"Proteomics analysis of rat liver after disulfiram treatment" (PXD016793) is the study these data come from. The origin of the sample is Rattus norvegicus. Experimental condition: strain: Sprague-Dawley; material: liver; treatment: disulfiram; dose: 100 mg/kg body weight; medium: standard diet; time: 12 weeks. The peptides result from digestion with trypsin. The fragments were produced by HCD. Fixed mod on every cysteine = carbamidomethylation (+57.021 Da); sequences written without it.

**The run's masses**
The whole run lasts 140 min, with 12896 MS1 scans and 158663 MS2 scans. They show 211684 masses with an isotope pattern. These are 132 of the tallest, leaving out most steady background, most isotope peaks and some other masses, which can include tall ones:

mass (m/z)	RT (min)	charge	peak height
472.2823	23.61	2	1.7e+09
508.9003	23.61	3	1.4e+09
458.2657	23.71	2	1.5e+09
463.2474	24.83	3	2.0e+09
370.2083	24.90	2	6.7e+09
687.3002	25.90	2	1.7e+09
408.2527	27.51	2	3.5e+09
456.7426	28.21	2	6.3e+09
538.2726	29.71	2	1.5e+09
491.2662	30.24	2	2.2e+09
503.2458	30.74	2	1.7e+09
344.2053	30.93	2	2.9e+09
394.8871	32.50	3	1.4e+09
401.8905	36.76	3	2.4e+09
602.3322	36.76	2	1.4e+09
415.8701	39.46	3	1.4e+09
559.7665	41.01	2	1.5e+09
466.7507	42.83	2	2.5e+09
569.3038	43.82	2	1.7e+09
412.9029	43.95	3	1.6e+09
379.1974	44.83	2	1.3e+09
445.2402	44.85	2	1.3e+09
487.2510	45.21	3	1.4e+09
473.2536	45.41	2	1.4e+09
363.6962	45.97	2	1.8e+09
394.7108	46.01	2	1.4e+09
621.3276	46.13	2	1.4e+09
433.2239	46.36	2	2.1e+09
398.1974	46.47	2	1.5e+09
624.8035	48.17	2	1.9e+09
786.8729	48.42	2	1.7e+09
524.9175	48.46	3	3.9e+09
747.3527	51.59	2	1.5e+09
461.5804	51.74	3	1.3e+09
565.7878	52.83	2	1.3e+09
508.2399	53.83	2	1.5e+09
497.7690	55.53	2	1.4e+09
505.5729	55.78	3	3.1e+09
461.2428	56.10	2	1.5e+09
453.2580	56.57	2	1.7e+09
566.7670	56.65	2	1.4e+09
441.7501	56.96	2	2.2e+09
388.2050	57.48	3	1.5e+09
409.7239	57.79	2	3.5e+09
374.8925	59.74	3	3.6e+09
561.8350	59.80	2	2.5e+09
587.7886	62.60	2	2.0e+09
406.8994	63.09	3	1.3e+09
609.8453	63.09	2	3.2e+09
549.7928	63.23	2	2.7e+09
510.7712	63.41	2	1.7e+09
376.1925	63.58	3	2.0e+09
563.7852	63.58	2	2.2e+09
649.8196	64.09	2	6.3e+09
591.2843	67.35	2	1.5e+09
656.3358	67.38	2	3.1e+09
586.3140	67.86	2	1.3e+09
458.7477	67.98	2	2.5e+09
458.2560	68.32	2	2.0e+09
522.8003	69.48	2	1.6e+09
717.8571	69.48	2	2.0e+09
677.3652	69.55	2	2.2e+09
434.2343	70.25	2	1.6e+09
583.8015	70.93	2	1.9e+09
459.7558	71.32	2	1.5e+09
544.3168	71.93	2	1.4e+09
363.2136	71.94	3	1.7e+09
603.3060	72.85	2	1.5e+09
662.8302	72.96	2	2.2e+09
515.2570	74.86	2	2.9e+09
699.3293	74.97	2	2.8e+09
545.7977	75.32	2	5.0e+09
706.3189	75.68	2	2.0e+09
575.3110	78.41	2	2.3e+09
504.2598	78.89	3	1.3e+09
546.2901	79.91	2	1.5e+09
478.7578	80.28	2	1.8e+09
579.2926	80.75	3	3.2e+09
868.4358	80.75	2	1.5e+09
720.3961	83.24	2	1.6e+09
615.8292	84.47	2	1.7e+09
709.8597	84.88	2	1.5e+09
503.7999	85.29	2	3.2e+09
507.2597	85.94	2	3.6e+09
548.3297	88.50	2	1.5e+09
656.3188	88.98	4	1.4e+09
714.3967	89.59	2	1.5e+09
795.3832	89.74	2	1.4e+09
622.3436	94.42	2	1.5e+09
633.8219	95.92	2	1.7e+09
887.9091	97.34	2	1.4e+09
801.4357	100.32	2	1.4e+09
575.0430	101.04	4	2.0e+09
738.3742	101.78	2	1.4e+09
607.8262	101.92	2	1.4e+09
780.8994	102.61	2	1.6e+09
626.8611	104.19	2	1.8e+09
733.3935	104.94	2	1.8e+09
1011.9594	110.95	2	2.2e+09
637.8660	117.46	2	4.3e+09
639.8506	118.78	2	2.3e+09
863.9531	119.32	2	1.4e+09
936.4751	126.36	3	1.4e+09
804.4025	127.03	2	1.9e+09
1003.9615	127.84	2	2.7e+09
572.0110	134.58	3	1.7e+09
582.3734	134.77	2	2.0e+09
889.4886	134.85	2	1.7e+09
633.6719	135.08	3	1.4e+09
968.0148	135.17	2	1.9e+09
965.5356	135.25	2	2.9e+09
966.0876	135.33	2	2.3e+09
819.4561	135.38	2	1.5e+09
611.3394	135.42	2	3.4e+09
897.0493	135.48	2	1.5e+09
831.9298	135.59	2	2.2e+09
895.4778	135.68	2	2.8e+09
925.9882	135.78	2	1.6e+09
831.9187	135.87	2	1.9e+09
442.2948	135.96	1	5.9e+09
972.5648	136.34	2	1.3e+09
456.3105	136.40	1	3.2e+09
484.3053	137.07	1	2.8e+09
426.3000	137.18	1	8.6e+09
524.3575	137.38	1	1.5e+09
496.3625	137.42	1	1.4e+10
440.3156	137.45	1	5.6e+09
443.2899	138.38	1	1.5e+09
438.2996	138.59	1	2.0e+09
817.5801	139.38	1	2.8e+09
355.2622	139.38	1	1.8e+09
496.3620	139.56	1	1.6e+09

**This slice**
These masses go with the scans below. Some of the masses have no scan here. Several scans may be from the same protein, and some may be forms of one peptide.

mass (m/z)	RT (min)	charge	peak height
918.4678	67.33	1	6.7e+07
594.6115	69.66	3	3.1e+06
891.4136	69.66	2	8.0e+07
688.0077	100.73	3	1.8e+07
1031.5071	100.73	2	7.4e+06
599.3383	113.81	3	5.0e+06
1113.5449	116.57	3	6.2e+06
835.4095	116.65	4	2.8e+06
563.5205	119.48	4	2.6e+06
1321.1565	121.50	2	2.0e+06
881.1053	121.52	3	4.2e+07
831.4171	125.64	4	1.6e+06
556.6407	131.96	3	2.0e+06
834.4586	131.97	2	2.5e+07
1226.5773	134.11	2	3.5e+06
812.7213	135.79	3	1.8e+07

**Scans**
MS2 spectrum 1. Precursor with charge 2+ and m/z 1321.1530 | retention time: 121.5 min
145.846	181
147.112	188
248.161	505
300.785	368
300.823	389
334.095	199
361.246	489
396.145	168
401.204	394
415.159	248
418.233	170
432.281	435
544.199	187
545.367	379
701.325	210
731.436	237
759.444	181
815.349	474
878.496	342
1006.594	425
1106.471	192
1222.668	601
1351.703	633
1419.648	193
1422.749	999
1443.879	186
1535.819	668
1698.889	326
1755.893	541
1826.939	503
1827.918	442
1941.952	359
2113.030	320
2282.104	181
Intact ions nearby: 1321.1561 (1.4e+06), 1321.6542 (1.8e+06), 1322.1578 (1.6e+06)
Call: TGLEQGNDAGYLAESEKFGELALTK
Probability correct: 99%
From: Trifunctional enzyme subunit alpha, mitochondrial (Hadha, Q64428)
What each peak is: 147.112 [y1], 248.161 [y2], 361.246 [y3], 401.204 [b4], 415.159 [int. QGND], 432.281 [y4], 545.367 [y5], 731.436 [y7], 815.349 [b8], 878.496 [y8], 1006.594 [y9], 1106.471 [b11], 1222.668 [y11], 1351.703 [y12], 1419.648 [b14], 1422.749 [y13], 1535.819 [y14], 1698.889 [y15], 1755.893 [y16], 1826.939 [y17], 1941.952 [y18], 2113.030 [y20]

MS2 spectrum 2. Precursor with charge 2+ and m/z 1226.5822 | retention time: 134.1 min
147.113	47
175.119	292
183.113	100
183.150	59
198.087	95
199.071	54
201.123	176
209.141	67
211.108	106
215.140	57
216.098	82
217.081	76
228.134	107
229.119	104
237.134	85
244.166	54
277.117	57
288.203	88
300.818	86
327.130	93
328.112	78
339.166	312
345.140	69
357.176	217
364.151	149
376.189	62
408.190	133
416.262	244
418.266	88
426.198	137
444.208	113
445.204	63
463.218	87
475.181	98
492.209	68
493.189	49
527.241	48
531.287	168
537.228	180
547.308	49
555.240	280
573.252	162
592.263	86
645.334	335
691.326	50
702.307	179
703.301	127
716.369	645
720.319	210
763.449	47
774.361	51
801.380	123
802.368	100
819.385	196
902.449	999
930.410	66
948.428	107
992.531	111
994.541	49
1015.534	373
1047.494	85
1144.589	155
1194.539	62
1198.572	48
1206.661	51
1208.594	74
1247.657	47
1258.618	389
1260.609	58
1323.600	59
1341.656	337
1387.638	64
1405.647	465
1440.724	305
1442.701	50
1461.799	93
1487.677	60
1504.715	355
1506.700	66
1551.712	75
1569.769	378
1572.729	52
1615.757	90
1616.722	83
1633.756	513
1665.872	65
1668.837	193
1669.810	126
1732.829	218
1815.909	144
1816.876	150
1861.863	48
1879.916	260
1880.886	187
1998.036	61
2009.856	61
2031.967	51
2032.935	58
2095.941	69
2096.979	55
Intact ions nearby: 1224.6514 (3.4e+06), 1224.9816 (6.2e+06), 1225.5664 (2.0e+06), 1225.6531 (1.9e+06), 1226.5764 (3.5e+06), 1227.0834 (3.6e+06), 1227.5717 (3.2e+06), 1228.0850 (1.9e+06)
Call: EVQSEFVEVM(+15.99)NEIWANDQIR
Probability correct: 99%
From: Trifunctional enzyme subunit alpha, mitochondrial (Hadha, Q64428)
What each peak is: 175.119 [y1], 198.087 [int. QS-18], 199.071 [int. SE-18], 201.123 [a2], 211.108 [b2-18], 216.098 [int. QS], 217.081 [int. SE], 228.134 [int. VQ], 229.119 [b2], 277.117 [int. EF], 288.203 [y2], 327.130 [int. QSE-18], 339.166 [b3-18], 345.140 [int. QSE], 357.176 [b3], 364.151 [int. SEF], 376.189 [int. EFV], 416.262 [y3], 426.198 [b4-18], 444.208 [b4], 463.218 [int. SEFV], 492.209 [int. QSEF], 531.287 [y4], 555.240 [b5-18], 573.252 [b5], 645.334 [y5], 702.307 [b6-18], 703.301 [b6-17], 716.369 [y6], 720.319 [b6], 801.380 [b7-18], 802.368 [b7-17], 819.385 [b7], 902.449 [y7], 930.410 [b8-18], 948.428 [b8], 1015.534 [y8], 1047.494 [b9], 1144.589 [y9], 1194.539 [b10], 1258.618 [y10], 1341.656 [y11-64], 1387.638 [y11-18], 1405.647 [y11], 1440.724 [y12-64], 1487.677 [y12-17], 1504.715 [y12], 1569.769 [y13-64], 1615.757 [y13-18], 1616.722 [y13-17], 1633.756 [y13], 1668.837 [y14-64], 1732.829 [y14], 1815.909 [y15-64], 1861.863 [y15-18], 1879.916 [y15], 2031.967 [y17-64], 2095.941 [y17]

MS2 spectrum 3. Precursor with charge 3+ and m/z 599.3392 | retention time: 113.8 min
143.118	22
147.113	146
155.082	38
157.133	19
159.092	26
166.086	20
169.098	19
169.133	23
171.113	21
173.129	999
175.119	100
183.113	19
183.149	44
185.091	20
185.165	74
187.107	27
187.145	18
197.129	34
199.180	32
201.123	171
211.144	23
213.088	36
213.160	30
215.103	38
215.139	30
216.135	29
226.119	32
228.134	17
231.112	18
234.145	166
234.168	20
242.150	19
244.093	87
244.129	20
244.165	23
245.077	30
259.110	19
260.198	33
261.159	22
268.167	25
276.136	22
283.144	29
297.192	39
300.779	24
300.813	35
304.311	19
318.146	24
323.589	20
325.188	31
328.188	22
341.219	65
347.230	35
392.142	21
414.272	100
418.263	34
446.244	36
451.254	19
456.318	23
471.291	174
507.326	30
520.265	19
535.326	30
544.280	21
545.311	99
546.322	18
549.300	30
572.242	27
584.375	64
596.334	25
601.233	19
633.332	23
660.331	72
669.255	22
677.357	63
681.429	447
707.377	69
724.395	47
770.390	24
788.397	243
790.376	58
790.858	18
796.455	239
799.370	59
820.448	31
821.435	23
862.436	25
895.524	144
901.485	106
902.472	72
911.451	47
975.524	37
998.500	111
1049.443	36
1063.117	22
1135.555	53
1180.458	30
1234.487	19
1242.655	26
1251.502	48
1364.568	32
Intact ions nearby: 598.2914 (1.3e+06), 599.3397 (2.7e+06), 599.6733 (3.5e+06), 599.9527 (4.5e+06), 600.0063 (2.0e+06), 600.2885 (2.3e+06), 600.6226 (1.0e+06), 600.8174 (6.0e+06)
Call: KM(+15.99)GLVDQLVDPLGPGIK
Probability correct: 99%
From: Trifunctional enzyme subunit alpha, mitochondrial (Hadha, Q64428)
What each peak is: 147.113 [y1], 259.110 [b2-17], 260.198 [y2], 268.167 [int. PLG], 276.136 [b2], 318.146 [int. M(+15.99)GL], 325.188 [int. LGPG], 328.188 [int. LVD], 341.219 [y7^2], 414.272 [y4], 446.244 [b4], 471.291 [y5], 535.326 [int. PLGPGI], 545.311 [b5], 584.375 [y6], 660.331 [b6], 681.429 [y7], 724.395 [b7-64], 770.390 [b7-18], 788.397 [b7], 796.455 [y8], 895.524 [y9], 901.485 [b8]

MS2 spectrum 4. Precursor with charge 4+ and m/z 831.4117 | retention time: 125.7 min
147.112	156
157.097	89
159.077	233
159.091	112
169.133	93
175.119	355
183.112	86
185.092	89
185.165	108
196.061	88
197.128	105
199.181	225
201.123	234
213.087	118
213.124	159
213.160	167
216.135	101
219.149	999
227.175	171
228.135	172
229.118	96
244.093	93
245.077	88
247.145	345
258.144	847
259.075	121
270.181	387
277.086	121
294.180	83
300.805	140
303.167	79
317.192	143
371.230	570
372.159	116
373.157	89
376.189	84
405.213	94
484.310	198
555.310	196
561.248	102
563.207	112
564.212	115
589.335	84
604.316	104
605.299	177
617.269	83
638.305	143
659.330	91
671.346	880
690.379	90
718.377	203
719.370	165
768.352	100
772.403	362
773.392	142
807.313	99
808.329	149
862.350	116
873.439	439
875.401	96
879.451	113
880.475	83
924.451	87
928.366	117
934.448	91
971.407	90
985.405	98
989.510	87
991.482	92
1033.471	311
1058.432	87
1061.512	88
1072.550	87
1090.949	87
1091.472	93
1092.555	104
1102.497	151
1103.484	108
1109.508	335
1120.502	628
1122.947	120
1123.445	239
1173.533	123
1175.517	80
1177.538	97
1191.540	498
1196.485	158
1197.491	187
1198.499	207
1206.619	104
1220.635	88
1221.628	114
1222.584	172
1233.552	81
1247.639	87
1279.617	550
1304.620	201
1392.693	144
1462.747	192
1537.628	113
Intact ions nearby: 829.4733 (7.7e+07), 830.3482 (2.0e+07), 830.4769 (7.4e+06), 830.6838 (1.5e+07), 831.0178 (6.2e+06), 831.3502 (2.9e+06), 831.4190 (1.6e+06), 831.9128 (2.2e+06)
Call: SAVLISSKPGCFVAGADINMLASCTTPQEAAR
Probability correct: 90%
From: Trifunctional enzyme subunit alpha, mitochondrial (Hadha, Q64428)
What each peak is: 159.077 [b2], 175.119 [y1], 228.135 [int. VAG], 244.093 [int. GAD], 258.144 [b3], 303.167 [int. SSK], 317.192 [y3], 371.230 [b4], 484.310 [b5], 561.248 [int. PGCFV], 671.346 [y6], 772.403 [y7], 873.439 [y8], 1033.471 [y9], 1102.497 [y10-18], 1103.484 [y10-17], 1120.502 [y10], 1173.533 [y11-18], 1191.540 [y11], 1247.639 [b12], 1304.620 [y12]

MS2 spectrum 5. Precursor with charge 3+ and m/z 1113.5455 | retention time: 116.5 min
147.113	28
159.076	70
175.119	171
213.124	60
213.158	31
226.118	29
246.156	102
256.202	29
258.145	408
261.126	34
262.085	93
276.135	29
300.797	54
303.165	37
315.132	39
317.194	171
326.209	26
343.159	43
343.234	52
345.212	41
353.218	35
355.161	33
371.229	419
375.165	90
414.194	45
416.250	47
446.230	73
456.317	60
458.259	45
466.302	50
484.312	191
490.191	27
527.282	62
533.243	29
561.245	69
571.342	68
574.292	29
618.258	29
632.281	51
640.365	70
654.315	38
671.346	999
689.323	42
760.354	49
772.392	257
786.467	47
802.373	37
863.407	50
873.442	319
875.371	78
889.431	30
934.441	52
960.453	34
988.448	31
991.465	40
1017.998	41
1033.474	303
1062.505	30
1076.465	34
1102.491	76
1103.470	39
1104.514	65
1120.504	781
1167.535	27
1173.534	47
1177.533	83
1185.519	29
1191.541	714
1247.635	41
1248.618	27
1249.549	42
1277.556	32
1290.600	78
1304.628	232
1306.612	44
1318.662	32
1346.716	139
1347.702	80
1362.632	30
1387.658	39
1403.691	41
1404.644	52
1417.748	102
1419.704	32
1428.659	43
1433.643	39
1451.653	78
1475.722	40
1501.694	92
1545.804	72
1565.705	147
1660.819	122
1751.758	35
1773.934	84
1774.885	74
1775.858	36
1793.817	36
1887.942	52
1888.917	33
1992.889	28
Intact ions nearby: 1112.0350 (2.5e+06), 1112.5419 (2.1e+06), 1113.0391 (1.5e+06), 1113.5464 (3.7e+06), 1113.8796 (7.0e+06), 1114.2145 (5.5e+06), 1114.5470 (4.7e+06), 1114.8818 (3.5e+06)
Against scan 4, the neutral mass is about 16.00 Da heavier. Recurring here: scan 4's y3, y6, y7, y8, y9, y10, y11 and y12.
Call: SAVLISSKPGCFVAGADINM(+15.99)LASCTTPQEAAR
Probability correct: 99%
From: Trifunctional enzyme subunit alpha, mitochondrial (Hadha, Q64428)
What each peak is: 159.076 [b2], 175.119 [y1], 213.158 [int. VL], 226.118 [int. PQ], 246.156 [y2], 258.145 [b3], 261.126 [int. M(+15.99)L], 262.085 [int. NM(+15.99)], 303.165 [int. SSK], 315.132 [int. AGAD], 317.194 [y3], 343.159 [int. DIN], 343.234 [a4], 353.218 [b4-18], 355.161 [int. PQE], 371.229 [b4], 416.250 [int. ISSK], 446.230 [y4], 456.317 [a5], 466.302 [b5-18], 484.312 [b5], 561.245 [int. PGCFV], 571.342 [b6], 574.292 [y5], 632.281 [int. PGCFVA], 640.365 [b7-18], 654.315 [y6-17], 671.346 [y6], 772.392 [y7], 786.467 [b8], 873.442 [y8], 988.448 [y19-17^2], 1017.998 [b20^2], 1033.474 [y9], 1102.491 [y10-18], 1103.470 [y10-17], 1120.504 [y10], 1173.534 [y11-18], 1191.541 [y11], 1247.635 [b12], 1304.628 [y12], 1346.716 [b13], 1387.658 [y13-64], 1417.748 [b14], 1433.643 [y13-18], 1451.653 [y13], 1545.804 [b16], 1565.705 [y14], 1660.819 [b17], 1773.934 [b18], 1793.817 [y16], 1887.942 [b19], 1992.889 [y19]

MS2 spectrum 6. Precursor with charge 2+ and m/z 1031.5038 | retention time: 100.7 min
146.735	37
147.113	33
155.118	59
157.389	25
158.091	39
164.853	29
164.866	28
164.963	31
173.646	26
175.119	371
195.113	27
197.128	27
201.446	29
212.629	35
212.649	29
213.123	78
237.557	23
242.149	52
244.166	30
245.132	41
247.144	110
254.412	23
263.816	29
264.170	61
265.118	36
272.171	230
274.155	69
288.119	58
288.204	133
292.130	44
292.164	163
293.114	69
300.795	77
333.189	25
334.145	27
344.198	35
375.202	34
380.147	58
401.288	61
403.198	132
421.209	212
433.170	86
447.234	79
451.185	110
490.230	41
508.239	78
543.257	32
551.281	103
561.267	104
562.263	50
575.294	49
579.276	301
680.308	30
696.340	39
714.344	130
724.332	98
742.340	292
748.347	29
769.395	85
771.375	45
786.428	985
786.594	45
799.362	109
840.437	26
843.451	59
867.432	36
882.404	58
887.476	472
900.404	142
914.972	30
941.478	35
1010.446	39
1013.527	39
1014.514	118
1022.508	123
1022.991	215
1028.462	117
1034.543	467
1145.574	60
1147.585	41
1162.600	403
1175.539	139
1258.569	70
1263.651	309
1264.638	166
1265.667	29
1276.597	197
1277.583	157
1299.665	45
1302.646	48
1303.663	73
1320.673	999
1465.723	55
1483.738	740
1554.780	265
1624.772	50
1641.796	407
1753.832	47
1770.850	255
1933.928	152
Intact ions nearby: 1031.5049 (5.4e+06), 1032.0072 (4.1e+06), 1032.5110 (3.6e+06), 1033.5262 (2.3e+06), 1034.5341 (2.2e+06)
Call: KYESAYGTQFTPCQLLR
Probability correct: 99%
From: Trifunctional enzyme subunit alpha, mitochondrial (Hadha, Q64428)
What each peak is: 158.091 [y1-17], 175.119 [y1], 242.149 [int. QL], 264.170 [a2], 265.118 [int. YE-28], 274.155 [b2-18], 288.119 [int. ESA], 288.204 [y2], 292.130 [int. AYG], 292.164 [b2], 293.114 [int. YE], 380.147 [int. YES], 401.288 [y3], 403.198 [b3-18], 421.209 [b3], 451.185 [int. YESA], 490.230 [b4-18], 508.239 [b4], 551.281 [a5], 561.267 [b5-18], 579.276 [b5], 714.344 [a6], 724.332 [b6-18], 742.340 [b6], 769.395 [y6-17], 786.428 [y6], 799.362 [b7], 882.404 [b8-18], 887.476 [y7], 900.404 [b8], 1010.446 [b9-18], 1022.508 [precursor-18^2], 1022.991 [precursor-17^2], 1028.462 [b9], 1034.543 [y8], 1145.574 [y9-17], 1162.600 [y9], 1175.539 [b10], 1258.569 [b11-18], 1263.651 [y10], 1276.597 [b11], 1302.646 [y11-18], 1320.673 [y11], 1465.723 [y12-18], 1483.738 [y12], 1554.780 [y13], 1624.772 [y14-17], 1641.796 [y14], 1753.832 [y15-17], 1770.850 [y15], 1933.928 [y16]

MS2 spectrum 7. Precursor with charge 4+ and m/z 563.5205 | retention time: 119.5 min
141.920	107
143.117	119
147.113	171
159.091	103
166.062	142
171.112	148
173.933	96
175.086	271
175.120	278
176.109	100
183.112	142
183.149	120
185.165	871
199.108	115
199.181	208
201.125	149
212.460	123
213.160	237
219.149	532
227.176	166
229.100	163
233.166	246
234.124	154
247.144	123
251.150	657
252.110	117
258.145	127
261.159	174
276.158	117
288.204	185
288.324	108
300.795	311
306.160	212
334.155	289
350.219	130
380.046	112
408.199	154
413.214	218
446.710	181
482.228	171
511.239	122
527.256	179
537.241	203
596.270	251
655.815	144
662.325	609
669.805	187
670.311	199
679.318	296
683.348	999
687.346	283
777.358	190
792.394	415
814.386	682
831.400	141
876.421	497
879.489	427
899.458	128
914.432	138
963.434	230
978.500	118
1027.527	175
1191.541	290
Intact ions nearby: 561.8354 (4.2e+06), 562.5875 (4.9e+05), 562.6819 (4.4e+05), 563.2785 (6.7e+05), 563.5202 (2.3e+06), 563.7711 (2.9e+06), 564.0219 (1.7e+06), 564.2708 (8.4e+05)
Call: unassigned

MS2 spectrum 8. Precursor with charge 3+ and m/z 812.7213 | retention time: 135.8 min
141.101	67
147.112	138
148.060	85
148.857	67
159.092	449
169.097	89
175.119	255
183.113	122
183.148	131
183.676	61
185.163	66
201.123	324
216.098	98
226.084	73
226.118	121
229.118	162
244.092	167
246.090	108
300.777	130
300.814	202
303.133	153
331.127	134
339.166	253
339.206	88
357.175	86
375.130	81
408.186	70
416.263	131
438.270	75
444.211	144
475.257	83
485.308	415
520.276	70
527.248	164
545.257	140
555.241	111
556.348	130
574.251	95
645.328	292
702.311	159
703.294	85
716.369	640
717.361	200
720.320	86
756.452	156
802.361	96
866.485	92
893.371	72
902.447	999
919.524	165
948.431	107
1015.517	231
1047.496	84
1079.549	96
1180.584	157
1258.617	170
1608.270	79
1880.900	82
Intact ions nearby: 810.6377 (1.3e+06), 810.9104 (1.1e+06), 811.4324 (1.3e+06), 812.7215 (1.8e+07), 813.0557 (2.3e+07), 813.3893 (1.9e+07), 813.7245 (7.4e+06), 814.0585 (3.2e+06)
Against scan 2, this peptide measures about 16.01 Da lighter. Recurring here: that scan's b8, b9, y1, y3, y5, y6, y7 and y10.
Call: EVQSEFVEVMNEIWANDQIR
Probability correct: 99%
From: Trifunctional enzyme subunit alpha, mitochondrial (Hadha, Q64428)
What each peak is: 159.092 [W immonium], 175.119 [y1], 201.123 [a2], 216.098 [int. QS], 226.084 [int. NE-18], 229.118 [b2], 244.092 [int. NE], 246.090 [int. MN], 339.166 [b3-18], 357.175 [b3], 375.130 [int. MNE], 416.263 [y3], 444.211 [b4], 475.257 [int. FVEV], 555.241 [b5-18], 645.328 [y5], 702.311 [b6-18], 703.294 [b6-17], 716.369 [y6], 720.320 [b6], 802.361 [b7-17], 902.447 [y7], 948.431 [b8], 1047.496 [b9], 1258.617 [y10]

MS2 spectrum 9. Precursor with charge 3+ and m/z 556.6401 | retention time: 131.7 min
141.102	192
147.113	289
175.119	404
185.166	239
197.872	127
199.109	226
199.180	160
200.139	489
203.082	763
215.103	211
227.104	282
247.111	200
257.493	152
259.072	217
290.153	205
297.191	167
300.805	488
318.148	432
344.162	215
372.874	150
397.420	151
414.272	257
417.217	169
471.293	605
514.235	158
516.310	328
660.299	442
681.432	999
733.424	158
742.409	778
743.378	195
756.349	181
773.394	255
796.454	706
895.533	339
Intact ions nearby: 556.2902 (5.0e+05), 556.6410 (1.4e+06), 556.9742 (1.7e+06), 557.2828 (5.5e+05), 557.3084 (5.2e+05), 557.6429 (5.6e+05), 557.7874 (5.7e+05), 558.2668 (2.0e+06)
Against scan 3, the neutral mass is about 128.10 Da lighter. Recurring here: that scan's y1, y4, y5, y7, y8 and y9. Moved by the same mass: that scan's b4 to 318.148 (b3 here), b5 to 417.217 (b4 here), b7 to 660.299 (b6 here), b8 to 773.394 (b7 here).
Call: M(+15.99)GLVDQLVDPLGPGIK
Probability correct: 99%
From: Trifunctional enzyme subunit alpha, mitochondrial (Hadha, Q64428)
What each peak is: 147.113 [y1], 215.103 [int. VD], 290.153 [a3], 318.148 [b3], 414.272 [y4], 417.217 [b4], 471.293 [y5], 514.235 [b5-18], 660.299 [b6], 681.432 [y7], 756.349 [b7-17], 773.394 [b7], 796.454 [y8], 895.533 [y9]

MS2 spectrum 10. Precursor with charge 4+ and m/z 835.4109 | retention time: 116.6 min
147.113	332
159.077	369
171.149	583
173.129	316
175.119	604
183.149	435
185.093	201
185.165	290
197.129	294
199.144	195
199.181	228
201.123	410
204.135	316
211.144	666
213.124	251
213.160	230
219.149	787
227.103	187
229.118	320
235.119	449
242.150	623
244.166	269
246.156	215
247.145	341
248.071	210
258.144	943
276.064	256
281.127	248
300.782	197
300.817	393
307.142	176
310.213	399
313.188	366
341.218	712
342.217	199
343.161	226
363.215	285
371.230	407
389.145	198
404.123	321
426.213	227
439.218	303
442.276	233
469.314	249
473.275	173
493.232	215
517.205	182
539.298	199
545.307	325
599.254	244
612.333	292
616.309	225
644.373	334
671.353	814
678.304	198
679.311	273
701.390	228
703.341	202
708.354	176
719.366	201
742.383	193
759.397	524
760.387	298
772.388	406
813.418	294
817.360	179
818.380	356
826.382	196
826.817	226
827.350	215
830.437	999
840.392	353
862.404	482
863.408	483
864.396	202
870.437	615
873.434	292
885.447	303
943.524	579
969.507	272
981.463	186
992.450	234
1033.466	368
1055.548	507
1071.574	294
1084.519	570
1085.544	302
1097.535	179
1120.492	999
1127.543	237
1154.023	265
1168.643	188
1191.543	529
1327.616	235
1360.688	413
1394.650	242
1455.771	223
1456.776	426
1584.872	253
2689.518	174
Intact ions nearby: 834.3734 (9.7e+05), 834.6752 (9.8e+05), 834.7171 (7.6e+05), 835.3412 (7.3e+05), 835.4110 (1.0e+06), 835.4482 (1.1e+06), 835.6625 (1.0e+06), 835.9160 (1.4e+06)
The same neutral mass as scan 5, in a different charge state and at about the same time. The peaks in common include that scan's y1, y2, y6, y7, y8, y9, y10 and y11.
Call: SAVLISSKPGCFVAGADINM(+15.99)LASCTTPQEAAR
Probability correct: 90%
From: Trifunctional enzyme subunit alpha, mitochondrial (Hadha, Q64428)
What each peak is: 159.077 [b2], 175.119 [y1], 246.156 [y2], 258.144 [b3], 313.188 [int. SKP], 343.161 [int. DIN], 371.230 [b4], 671.353 [y6], 772.388 [y7], 873.434 [y8], 1033.466 [y9], 1084.519 [y31^3], 1120.492 [y10], 1191.543 [y11], 1456.776 [b15-18]

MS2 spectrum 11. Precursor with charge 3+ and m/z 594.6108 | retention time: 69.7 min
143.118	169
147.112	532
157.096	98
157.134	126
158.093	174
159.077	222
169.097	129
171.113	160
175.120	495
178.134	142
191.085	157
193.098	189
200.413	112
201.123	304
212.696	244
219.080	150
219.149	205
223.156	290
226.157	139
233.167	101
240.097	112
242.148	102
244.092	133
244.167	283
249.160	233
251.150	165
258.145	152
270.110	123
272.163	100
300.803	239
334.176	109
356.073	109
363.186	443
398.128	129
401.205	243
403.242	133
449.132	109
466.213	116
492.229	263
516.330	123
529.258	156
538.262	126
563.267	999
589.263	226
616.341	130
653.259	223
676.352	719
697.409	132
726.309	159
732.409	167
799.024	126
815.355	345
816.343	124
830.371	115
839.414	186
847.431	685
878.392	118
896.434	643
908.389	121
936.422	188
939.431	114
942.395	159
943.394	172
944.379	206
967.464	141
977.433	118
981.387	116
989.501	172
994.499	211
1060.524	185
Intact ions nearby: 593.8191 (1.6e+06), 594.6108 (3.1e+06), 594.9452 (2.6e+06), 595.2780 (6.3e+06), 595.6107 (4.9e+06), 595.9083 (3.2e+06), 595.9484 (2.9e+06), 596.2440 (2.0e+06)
Compared with scan 1, this peptide measures about 859.48 Da lighter. Shared peaks include that scan's b4, b8 and y1. Moved by the same mass: that scan's y11 to 363.186 (y3 here), y12 to 492.229 (y4 here), y13 to 563.267 (y5 here), y14 to 676.352 (y6 here), y15 to 839.414 (y7 here).
Call: TGLEQGNDAGYLAESEK
Probability correct: 99%
From: Trifunctional enzyme subunit alpha, mitochondrial (Hadha, Q64428)
What each peak is: 147.112 [y1], 159.077 [b2], 244.092 [int. DAG], 244.167 [a3], 258.145 [y2-18], 272.163 [b3], 334.176 [int. GYL], 363.186 [y3], 401.205 [b4], 492.229 [y4], 529.258 [b5], 563.267 [y5], 676.352 [y6], 815.355 [b8], 839.414 [y7], 896.434 [y8], 967.464 [y9]
Further peaks fit a co-eluting peptide: RVFITDDFHDM(+15.99)M(+15.99)PK (3+), giving 403.242 [b3], 516.330 [b4], 653.259 [y5], 847.431 [b7], 994.499 [b8]

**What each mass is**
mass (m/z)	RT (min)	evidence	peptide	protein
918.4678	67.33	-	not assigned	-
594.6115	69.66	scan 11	TGLEQGNDAGYLAESEK	Hadha
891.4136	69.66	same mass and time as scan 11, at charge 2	TGLEQGNDAGYLAESEK	Hadha
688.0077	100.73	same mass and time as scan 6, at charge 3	KYESAYGTQFTPCQLLR	Hadha
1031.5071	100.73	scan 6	KYESAYGTQFTPCQLLR	Hadha
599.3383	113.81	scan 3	KM(+15.99)GLVDQLVDPLGPGIK	Hadha
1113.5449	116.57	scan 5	SAVLISSKPGCFVAGADINM(+15.99)LASCTTPQEAAR	Hadha
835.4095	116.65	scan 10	SAVLISSKPGCFVAGADINM(+15.99)LASCTTPQEAAR	Hadha
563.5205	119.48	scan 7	not assigned	-
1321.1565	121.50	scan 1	TGLEQGNDAGYLAESEKFGELALTK	Hadha
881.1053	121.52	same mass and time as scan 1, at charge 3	TGLEQGNDAGYLAESEKFGELALTK	Hadha
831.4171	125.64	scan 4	SAVLISSKPGCFVAGADINMLASCTTPQEAAR	Hadha
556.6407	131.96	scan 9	M(+15.99)GLVDQLVDPLGPGIK	Hadha
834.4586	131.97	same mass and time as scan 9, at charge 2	M(+15.99)GLVDQLVDPLGPGIK	Hadha
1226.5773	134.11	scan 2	EVQSEFVEVM(+15.99)NEIWANDQIR	Hadha
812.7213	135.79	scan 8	EVQSEFVEVMNEIWANDQIR	Hadha

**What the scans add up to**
- Scans 1, 2, 3, 4, 5, 6, 8, 9, 10 and 11: 7 peptides of Trifunctional enzyme subunit alpha, mitochondrial (Hadha, Q64428). These scans cover residues 67-118, 214-230, 310-334 and 735-751 of its 763 residues.